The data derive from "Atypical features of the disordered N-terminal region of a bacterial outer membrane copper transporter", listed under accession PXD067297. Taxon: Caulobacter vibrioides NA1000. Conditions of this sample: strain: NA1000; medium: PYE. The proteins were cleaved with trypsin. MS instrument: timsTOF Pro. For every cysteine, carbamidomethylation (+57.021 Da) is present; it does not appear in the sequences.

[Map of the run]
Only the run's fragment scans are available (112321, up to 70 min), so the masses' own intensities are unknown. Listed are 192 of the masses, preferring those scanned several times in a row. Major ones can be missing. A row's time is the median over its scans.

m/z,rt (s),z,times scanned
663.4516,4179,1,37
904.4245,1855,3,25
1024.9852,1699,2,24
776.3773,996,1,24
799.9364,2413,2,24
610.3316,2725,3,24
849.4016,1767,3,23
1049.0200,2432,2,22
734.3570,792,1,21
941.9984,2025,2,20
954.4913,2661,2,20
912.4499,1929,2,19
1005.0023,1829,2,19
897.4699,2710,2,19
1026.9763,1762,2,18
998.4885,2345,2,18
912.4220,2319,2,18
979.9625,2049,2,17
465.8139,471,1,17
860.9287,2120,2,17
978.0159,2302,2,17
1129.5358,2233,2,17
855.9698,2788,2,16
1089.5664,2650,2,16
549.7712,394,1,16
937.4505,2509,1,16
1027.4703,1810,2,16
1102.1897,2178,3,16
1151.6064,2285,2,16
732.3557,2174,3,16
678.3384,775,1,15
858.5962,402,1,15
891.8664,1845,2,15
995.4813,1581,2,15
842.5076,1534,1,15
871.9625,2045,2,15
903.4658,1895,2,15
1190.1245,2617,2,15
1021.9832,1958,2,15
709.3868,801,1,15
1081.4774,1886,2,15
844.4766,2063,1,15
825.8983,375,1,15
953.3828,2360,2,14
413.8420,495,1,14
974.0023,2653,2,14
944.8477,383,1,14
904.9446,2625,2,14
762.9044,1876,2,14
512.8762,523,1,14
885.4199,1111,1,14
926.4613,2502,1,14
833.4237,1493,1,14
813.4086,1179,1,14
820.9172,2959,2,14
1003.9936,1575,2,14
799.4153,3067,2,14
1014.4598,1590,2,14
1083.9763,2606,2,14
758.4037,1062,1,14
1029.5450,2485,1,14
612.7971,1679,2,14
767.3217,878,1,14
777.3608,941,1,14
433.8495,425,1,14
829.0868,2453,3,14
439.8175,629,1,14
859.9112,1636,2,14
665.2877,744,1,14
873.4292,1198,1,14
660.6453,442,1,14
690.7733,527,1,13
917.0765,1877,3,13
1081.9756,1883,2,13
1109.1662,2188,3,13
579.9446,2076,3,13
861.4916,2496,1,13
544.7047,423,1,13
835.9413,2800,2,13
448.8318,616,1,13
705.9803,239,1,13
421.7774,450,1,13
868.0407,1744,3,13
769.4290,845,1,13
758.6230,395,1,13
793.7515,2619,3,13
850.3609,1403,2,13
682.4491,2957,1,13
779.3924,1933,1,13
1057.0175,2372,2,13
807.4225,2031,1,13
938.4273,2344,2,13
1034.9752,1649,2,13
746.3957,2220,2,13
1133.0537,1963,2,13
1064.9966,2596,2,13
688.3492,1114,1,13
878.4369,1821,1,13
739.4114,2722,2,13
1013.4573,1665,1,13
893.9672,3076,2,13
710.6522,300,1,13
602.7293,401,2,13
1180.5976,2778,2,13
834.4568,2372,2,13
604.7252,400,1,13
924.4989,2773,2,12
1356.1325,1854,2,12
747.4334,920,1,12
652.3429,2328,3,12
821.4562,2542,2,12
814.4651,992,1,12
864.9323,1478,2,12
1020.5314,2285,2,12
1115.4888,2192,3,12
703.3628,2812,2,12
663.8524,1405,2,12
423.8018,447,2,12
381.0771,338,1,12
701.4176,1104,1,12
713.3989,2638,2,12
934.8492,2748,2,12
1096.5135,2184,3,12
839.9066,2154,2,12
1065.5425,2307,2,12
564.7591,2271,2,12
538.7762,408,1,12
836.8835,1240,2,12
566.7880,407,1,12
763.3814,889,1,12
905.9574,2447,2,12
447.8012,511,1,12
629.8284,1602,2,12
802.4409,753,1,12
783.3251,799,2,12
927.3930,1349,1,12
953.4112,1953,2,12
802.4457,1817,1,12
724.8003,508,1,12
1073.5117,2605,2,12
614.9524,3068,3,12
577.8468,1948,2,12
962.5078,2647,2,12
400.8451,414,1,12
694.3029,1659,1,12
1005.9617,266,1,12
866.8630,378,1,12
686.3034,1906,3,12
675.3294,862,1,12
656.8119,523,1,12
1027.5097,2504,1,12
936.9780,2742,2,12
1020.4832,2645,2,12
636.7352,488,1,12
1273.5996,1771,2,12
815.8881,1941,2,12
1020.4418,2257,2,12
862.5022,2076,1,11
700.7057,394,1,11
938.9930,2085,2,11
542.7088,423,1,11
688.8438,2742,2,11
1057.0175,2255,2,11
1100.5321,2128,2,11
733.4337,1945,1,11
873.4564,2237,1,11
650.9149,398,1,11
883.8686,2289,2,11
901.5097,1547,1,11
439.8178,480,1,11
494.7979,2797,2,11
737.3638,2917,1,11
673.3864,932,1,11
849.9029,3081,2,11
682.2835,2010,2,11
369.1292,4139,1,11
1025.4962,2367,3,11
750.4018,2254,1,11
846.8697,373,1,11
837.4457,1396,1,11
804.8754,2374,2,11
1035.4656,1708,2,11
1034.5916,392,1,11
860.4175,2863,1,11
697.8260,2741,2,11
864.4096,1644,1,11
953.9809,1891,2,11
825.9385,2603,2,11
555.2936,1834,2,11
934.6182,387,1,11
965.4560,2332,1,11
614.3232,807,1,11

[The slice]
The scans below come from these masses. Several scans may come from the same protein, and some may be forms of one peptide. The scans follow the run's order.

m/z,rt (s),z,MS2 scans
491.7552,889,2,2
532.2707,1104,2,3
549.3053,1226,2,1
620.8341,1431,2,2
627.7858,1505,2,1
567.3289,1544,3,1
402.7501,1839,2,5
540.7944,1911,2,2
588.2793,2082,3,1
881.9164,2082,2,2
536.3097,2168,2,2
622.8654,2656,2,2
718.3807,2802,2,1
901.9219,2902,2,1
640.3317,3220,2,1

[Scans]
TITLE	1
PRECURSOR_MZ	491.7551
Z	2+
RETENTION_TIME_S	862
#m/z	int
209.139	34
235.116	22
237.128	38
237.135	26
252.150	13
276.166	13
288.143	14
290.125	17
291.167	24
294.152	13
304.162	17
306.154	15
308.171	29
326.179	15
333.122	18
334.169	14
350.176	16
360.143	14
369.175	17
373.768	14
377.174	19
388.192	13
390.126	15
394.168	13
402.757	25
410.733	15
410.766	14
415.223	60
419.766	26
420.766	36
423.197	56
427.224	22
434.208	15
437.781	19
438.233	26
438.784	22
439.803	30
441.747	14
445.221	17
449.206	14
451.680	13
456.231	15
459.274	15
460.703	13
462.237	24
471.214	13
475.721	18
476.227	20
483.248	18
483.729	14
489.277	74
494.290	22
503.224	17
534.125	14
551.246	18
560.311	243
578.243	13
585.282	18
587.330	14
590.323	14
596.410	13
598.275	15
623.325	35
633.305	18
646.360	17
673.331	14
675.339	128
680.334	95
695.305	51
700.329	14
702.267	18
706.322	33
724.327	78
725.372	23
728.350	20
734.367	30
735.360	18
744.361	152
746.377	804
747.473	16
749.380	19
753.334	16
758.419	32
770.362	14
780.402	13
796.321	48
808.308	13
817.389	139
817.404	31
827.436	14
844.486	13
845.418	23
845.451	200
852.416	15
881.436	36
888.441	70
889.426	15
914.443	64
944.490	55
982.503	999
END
Fragment ions:
ion	m/z
y5	489.277
y6 +A	560.311
y7 +D	675.339
y8 +A	746.377
y9 +V	845.451
b2 +HV	237.135
b3 +A	308.171
b4 +D	423.197
b6 +AG	551.246
b8 +SG	695.305
y4-NH3	415.223
y9-H2O	827.436
b5-H2O	476.227
a2	209.139
precursor-NH3++	483.248
precursor	982.503
Best candidate: HVADAGSGLR 0.99

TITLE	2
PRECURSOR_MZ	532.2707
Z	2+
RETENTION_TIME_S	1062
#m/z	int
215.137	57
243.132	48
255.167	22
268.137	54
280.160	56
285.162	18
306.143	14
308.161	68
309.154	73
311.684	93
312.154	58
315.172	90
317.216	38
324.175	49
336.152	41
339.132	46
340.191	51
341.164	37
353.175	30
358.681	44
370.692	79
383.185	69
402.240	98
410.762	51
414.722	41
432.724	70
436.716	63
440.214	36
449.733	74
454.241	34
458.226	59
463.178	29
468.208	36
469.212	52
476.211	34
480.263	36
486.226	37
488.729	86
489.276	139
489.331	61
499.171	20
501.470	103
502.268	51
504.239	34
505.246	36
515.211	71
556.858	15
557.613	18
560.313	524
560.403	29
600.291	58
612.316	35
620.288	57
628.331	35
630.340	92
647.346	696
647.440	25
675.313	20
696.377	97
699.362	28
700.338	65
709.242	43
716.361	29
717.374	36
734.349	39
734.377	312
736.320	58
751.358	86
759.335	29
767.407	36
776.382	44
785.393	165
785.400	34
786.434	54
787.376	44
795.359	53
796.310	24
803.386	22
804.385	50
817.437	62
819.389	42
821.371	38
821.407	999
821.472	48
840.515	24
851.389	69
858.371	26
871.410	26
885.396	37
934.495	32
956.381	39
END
Fragment ions:
ion	m/z
y3 +NIR	402.240
y4 +S	489.276
y5 +A	560.313
y6 +S	647.346
y6++	324.175
y7 +S	734.377
y8 +S	821.407
y9 +L	934.495
b2 +EL	243.132
y6-H2O++	315.172
y7-H2O	716.361
y8-NH3	804.385
b3-H2O	312.154
b9-H2O	871.410
a2	215.137
Best candidate: ELSSSASNIR 0.99

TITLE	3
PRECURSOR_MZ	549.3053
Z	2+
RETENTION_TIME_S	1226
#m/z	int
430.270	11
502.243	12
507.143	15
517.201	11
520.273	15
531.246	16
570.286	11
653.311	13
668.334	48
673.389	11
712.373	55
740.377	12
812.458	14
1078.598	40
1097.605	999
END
Fragment ions:
ion	m/z
y4	430.270
y8	812.458
b6	668.334
precursor	1097.605
Best candidate: REPAVN(+0.98)AIAR 0.60

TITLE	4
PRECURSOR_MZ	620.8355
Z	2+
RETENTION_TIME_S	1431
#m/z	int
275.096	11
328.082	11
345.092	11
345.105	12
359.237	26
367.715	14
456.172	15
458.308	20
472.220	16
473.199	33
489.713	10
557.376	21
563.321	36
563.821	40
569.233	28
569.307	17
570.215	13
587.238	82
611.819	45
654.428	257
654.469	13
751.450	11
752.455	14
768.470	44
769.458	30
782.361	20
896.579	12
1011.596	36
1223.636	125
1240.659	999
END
Fragment ions:
ion	m/z
y3 +ALR	359.237
y4 +V	458.308
y5 +V	557.376
y6 +P	654.428
y7 +N	768.470
y8 +K	896.579
y9 +D	1011.596
y10++ +N	563.321
b3 +DND	345.105
b4 +K	473.199
b5 +N	587.238
y7-NH3	751.450
b3-NH3	328.082
b4-NH3	456.172
b5-H2O	569.233
b5-NH3	570.215
precursor-H2O++	611.819
precursor	1240.659
y10++ isotope	563.821
Best candidate: DNDKNPVVALR 0.99

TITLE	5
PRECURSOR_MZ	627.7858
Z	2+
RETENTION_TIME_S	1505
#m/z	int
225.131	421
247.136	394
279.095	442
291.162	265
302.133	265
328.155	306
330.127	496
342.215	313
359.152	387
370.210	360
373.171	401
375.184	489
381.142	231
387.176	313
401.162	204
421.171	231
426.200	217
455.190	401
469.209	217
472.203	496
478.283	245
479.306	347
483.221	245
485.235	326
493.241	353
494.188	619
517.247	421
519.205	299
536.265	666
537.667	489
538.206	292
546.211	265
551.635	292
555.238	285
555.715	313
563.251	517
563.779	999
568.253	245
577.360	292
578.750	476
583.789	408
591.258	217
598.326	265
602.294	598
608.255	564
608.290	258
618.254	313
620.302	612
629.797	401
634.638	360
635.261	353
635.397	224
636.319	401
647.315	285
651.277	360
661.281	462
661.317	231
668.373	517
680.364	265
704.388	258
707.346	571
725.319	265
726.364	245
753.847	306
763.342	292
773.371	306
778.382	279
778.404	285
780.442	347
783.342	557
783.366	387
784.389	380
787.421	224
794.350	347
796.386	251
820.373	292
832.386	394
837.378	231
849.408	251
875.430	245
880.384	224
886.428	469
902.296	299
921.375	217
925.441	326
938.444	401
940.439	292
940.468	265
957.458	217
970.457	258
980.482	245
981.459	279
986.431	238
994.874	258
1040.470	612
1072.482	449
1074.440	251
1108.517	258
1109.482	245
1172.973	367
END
Fragment ions:
ion	m/z
y5	620.302
y6 +Y	783.366
y8 +AA	925.441
y9 +D	1040.470
b3 +DVD	330.127
b4 +A	401.162
b5 +A	472.203
b6 +Y	635.261
y5-H2O	602.294
y7-NH3	837.378
a3	302.133
a4	373.171
Best candidate: DVDAAYMNKVE 0.65

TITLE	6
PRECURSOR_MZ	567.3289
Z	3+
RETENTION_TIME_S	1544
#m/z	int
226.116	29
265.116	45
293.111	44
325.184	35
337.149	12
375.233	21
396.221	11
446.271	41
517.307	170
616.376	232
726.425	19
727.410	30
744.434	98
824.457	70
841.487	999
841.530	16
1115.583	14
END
Fragment ions:
ion	m/z
y3 +ISR	375.233
y4 +A	446.271
y6 +LG	616.376
y7 +Q	744.434
y7-H2O	726.425
y7-NH3	727.410
Best candidate: VGINRASVASQLGAISR selected as M+1 0.90

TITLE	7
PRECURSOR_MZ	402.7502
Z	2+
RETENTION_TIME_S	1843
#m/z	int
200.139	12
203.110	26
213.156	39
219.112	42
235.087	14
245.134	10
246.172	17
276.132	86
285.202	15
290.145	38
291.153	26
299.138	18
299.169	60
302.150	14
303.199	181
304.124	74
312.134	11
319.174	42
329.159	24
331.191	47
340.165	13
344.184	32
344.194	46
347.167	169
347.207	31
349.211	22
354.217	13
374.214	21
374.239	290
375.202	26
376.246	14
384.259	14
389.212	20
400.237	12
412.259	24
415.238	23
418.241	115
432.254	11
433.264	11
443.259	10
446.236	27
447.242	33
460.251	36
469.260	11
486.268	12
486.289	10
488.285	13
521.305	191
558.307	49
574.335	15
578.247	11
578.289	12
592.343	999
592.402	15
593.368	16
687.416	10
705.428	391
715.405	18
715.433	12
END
Fragment ions:
ion	m/z
y3 +GVK	303.199
y4 +A	374.239
y5 +F	521.305
y6 +A	592.343
y7 +L	705.428
b2 +VL	213.156
internal-AF	219.112
internal-FAG	276.132
internal-AFAG	347.167
internal-FAGV	375.202
Best candidate: VLAFAGVK 0.99

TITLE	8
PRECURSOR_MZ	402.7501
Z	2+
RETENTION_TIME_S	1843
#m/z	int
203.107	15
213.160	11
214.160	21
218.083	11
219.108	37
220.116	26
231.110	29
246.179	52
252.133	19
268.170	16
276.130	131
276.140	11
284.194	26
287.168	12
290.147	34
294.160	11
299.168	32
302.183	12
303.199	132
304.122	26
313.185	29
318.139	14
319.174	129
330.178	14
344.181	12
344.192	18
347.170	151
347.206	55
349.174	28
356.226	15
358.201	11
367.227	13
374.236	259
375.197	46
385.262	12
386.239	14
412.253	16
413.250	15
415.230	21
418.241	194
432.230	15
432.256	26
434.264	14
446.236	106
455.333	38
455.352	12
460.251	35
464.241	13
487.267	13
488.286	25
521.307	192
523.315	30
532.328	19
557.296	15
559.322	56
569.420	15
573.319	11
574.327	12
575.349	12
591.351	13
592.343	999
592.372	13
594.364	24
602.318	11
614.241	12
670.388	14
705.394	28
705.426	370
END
The same precursor as scan 7 and at about the same time. Shared peaks include scan 7's b2, y3, y4, y5, y6 and y7.
Fragment ions:
ion	m/z
y2 +VK	246.179
y3 +G	303.199
y4 +A	374.236
y5 +F	521.307
y6 +A	592.343
y7 +L	705.426
b2 +VL	213.160
b3 +A	284.194
b6 +FAG	559.322
y4-H2O	356.226
b4-H2O	413.250
internal-AFA	290.147
internal-AFAG	347.170
Best candidate: VLAFAGVK 0.99

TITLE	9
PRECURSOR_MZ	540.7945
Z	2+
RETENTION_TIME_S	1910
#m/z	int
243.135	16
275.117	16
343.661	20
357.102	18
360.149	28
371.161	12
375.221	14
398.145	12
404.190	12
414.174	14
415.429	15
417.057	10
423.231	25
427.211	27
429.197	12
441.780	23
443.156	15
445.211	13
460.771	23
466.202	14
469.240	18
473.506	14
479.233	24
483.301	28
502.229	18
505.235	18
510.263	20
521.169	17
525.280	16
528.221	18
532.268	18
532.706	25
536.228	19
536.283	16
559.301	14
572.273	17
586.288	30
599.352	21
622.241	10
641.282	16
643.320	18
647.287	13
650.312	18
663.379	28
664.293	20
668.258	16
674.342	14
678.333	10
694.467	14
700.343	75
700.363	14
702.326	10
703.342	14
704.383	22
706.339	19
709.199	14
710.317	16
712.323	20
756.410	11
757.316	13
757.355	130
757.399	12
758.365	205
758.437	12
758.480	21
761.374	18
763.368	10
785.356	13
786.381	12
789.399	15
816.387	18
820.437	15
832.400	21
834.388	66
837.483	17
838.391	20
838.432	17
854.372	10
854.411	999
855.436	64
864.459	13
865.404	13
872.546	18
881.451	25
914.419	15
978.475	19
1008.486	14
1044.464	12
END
Fragment ions:
ion	m/z
y3 +FTR	423.231
y4 +Y	586.288
y5 +G	643.320
y6 +G	700.343
y7 +G	757.355
y8 +P	854.411
precursor-NH3++	532.268
Best candidate: LIPGGGYFTR 0.99

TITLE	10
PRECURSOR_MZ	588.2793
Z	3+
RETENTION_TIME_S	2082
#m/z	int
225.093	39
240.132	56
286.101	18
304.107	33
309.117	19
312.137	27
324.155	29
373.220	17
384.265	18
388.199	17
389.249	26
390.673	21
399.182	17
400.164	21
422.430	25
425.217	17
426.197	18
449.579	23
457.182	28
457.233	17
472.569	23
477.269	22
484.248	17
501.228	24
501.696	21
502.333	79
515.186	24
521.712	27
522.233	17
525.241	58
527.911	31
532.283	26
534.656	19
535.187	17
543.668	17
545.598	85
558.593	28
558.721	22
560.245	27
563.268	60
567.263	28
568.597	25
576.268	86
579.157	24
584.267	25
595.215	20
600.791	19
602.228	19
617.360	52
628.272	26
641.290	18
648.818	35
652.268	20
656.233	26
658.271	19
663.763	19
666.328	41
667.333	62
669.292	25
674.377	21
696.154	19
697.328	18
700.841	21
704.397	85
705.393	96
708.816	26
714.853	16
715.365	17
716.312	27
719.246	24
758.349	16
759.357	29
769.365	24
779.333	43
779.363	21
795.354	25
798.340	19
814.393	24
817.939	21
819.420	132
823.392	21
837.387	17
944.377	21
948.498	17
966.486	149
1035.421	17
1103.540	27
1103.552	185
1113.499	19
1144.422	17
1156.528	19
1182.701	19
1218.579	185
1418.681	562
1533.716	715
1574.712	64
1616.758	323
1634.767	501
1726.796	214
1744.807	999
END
Fragment ions:
ion	m/z
y3 +TIR	389.249
y4 +L	502.333
y5 +D	617.360
y6 +S	704.397
y7 +D	819.420
y8 +F	966.486
y9 +H	1103.552
y10 +D	1218.579
y11++ +I	666.328
y12 +S	1418.681
y13 +D	1533.716
y14 +T	1634.767
b8++	399.182
y10-H2O++	600.791
y12-H2O++	700.841
y13-H2O++	758.349
y14-H2O	1616.758
b8-H2O	779.333
internal-DHF	400.164
internal-DHFD	515.186
Best candidate: GATDSIDHFDSDLTIR 0.99

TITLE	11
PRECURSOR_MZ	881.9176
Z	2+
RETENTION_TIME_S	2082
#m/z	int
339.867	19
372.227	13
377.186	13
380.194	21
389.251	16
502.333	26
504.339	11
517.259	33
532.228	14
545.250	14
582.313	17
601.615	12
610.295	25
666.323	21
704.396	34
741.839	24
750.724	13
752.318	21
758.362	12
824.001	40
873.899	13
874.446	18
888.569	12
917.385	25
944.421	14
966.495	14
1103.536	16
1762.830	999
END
Same neutral mass as scan 10, at another charge and at about the same time. Shared peaks include that scan's y3, y4, y6, y8, y9 and y11++.
Fragment ions:
ion	m/z
y3 +TIR	389.251
y4 +L	502.333
y6 +SD	704.396
y8 +FD	966.495
y9 +H	1103.536
y11++ +ID	666.323
b6	545.250
b9 +DHF	944.421
y3-NH3	372.227
y13-H2O++	758.362
a6	517.259
precursor	1762.830
Best candidate: GATDSIDHFDSDLTIR 0.90

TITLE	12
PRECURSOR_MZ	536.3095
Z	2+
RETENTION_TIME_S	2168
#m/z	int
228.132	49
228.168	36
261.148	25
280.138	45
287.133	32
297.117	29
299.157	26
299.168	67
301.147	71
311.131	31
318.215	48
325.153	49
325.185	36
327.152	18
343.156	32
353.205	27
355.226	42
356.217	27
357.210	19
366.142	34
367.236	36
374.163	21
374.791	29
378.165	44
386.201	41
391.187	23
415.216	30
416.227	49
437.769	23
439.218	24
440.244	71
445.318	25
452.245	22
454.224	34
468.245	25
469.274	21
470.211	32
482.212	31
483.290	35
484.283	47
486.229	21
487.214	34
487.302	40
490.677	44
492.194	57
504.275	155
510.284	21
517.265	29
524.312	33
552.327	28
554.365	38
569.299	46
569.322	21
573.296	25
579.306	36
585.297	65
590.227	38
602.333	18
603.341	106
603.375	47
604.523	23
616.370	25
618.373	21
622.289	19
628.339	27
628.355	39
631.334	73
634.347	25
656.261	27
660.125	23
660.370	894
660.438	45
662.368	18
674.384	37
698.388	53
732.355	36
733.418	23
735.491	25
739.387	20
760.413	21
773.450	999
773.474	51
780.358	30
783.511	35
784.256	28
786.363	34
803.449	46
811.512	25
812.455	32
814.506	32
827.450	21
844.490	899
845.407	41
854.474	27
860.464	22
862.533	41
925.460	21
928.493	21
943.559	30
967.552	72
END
Fragment ions:
ion	m/z
y3 +SER	391.187
y4 +L	504.275
y5 +V	603.341
y6 +G	660.370
y7 +I	773.450
y8 +A	844.490
b2 +NL	228.132
b3 +A	299.168
b5 +IG	469.274
y2-NH3	287.133
y3-NH3	374.163
y8-NH3	827.450
b5-NH3	452.245
internal-GVLS	357.210
Best candidate: NLAIGVLSER 0.99

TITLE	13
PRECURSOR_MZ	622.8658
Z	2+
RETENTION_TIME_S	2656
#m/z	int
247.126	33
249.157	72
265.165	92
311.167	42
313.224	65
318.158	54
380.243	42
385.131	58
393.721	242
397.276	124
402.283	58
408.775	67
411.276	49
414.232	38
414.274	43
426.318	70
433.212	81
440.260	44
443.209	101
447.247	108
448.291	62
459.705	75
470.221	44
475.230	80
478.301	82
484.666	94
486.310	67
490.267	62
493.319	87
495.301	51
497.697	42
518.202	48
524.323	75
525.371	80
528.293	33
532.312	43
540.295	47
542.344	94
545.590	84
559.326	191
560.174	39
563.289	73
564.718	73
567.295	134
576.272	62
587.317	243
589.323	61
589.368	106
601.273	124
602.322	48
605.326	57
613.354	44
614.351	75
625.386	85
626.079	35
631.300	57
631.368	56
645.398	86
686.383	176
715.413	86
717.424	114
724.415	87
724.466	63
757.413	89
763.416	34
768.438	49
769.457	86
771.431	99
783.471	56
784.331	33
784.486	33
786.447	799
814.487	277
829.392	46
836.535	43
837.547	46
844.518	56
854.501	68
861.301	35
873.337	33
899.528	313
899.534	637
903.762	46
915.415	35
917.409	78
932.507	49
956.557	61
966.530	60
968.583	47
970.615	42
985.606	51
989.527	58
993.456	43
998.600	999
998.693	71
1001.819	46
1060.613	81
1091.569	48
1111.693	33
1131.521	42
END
Fragment ions:
ion	m/z
y2 +LD	247.126
y9	932.507
y10 +K	1060.613
b3 +ALK	313.224
b6 +PGG	524.323
b8 +VY	786.447
b8++	393.721
b9 +L	899.534
b10 +V	998.600
b11 +L	1111.693
b8-H2O	768.438
precursor-NH3++	614.351
internal-PGGVYL	587.317
Best candidate: ALKPGGVYLVLD 0.99

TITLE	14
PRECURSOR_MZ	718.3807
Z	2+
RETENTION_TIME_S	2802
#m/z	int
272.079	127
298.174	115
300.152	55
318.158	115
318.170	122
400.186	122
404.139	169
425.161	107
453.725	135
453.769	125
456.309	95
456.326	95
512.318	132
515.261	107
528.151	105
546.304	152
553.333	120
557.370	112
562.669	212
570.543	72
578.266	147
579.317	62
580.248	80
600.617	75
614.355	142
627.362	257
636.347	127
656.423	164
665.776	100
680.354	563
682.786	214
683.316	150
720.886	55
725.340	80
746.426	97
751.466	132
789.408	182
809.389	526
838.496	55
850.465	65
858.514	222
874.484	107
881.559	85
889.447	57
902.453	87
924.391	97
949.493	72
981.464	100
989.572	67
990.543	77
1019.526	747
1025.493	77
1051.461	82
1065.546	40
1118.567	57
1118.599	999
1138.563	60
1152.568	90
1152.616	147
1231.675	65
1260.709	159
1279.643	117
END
Fragment ions:
ion	m/z
y3 +IGE	318.170
y6 +PLV	627.362
y11	1279.643
b5	680.354
b6 +E	809.389
b7++ +P	453.725
b8 +L	1019.526
b9 +V	1118.599
b10 +I	1231.675
y3-H2O	300.152
y5-H2O	512.318
b11-NH3++	636.347
Best candidate: RYFNVEPLVIGE 0.99

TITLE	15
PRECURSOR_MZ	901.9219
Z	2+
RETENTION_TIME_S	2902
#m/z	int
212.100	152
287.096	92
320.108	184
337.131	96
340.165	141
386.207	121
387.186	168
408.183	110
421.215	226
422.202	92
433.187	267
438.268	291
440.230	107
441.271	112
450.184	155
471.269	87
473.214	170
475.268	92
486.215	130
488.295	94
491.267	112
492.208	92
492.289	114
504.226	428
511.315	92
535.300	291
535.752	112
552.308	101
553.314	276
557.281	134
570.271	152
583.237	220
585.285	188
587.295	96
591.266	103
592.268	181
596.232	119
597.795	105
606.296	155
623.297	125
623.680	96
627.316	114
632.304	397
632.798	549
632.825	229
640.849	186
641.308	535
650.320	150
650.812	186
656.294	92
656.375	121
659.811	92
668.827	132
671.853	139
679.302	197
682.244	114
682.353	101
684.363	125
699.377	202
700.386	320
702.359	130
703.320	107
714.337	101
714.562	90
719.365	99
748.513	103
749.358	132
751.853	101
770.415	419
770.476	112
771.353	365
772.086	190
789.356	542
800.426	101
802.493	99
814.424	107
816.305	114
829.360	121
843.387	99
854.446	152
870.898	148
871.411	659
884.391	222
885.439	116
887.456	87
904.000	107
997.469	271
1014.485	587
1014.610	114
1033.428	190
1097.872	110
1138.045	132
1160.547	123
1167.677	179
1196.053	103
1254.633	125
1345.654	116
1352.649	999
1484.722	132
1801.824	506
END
Fragment ions:
ion	m/z
y3 +DGE	320.108
y4 +L	433.187
y5 +A	504.226
y6 +S	591.266
y8 +PT	789.356
y10 +DE	1033.428
b2 +NP	212.100
b5 +NLI	552.308
b6 +F	699.377
b7 +A	770.415
b8 +D	885.439
b9 +E	1014.485
y5-H2O	486.215
y8-H2O	771.353
b4-H2O	421.215
b4-NH3	422.202
b6-NH3	682.353
b9-NH3	997.469
b13-H2O	1352.649
internal-SALD	387.186
internal-PNLI	438.268
internal-PTSALD	585.285
internal-PNLIFA	656.375
Best candidate: NPNLIFADEPTSALDGE 0.99

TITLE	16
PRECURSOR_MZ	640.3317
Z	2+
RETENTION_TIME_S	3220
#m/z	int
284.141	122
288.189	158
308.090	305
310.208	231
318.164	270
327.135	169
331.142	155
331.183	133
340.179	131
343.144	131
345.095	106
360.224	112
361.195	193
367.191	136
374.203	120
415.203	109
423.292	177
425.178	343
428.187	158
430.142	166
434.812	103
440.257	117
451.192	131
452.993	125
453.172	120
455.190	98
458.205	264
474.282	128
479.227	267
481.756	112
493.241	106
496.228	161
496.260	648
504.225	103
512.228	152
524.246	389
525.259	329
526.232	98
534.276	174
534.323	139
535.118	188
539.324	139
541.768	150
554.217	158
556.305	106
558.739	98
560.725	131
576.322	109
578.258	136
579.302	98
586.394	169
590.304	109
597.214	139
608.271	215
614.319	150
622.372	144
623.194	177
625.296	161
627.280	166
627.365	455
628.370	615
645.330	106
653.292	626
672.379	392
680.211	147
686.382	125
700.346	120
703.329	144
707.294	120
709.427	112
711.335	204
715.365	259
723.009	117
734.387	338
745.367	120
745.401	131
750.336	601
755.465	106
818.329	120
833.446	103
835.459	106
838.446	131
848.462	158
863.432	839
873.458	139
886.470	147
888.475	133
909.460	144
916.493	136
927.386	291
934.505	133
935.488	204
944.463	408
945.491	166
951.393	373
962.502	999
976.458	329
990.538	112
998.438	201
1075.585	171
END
Relative to scan 14, the neutral mass is about 156.10 Da lighter. The peaks in common include scan 14's y3 and y6. Shifted by that mass: that scan's b5 to 524.246 (b4 here), b6 to 653.292 (b5 here), b8 to 863.432 (b7 here), b9 to 962.502 (b8 here), b10 to 1075.585 (b9 here).
Fragment ions:
ion	m/z
y3 +IGE	318.164
y6 +PLV	627.365
b3 +YFN	425.178
b4 +V	524.246
b5 +E	653.292
b6 +P	750.336
b7 +L	863.432
b8 +V	962.502
b9 +I	1075.585
b8-H2O	944.463
a5	625.296
internal-PLV	310.208
internal-PLVI	423.292
Best candidate: YFNVEPLVIGE 0.99

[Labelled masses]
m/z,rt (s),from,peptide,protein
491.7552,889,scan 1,HVADAGSGLR,Methyltransferase (A0A0H3C813)
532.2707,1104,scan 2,ELSSSASNIR,Glycosyltransferase family 1 protein (A0A0H3J1H3)
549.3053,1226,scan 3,REPAVN(+0.98)AIAR (uncertain),"Methyltransferase (A0A0H3C813), if the peptide is right"
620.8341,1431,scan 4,DNDKNPVVALR,rpoZ
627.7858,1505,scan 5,DVDAAYMNKVE (uncertain),"KRT5 of Homo sapiens (or a close relative), a contaminant, if the peptide is right"
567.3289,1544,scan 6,VGINRASVASQLGAISR selected as M+1,Glycosyltransferase family 1 protein (A0A0H3J1H3)
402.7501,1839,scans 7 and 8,VLAFAGVK,Methyltransferase (A0A0H3C813)
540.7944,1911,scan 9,LIPGGGYFTR,Methyltransferase (A0A0H3C813)
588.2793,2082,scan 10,GATDSIDHFDSDLTIR,coaX
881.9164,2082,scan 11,GATDSIDHFDSDLTIR,coaX
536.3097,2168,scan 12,NLAIGVLSER,Glycosyltransferase family 1 protein (A0A0H3J1H3)
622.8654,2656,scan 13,ALKPGGVYLVLD,Methyltransferase (A0A0H3C813)
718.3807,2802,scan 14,RYFNVEPLVIGE,coaX
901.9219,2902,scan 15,NPNLIFADEPTSALDGE,ABC transporter ATP-binding protein (A0A0H3C9Q6)
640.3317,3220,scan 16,YFNVEPLVIGE,coaX

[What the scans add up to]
- Scans 1, 7, 8, 9 and 13: 4 peptides of Methyltransferase (CCNA_01415, A0A0H3C813). These scans cover residues 67-74, 82-91 and 181-202 of its 265 residues. Scan 3 may belong here too.
- Scans 2, 6 and 12: 3 peptides of Glycosyltransferase family 1 protein (CCNA_03922, A0A0H3J1H3). These scans cover residues 37-53, 140-149 and 207-216 of its 353 residues.
- Scans 10, 11, 14 and 16: 3 peptides of Type III pantothenate kinase (coaX, Q9A6Z1). These scans cover residues 80-91 and 232-247 of its 261 residues.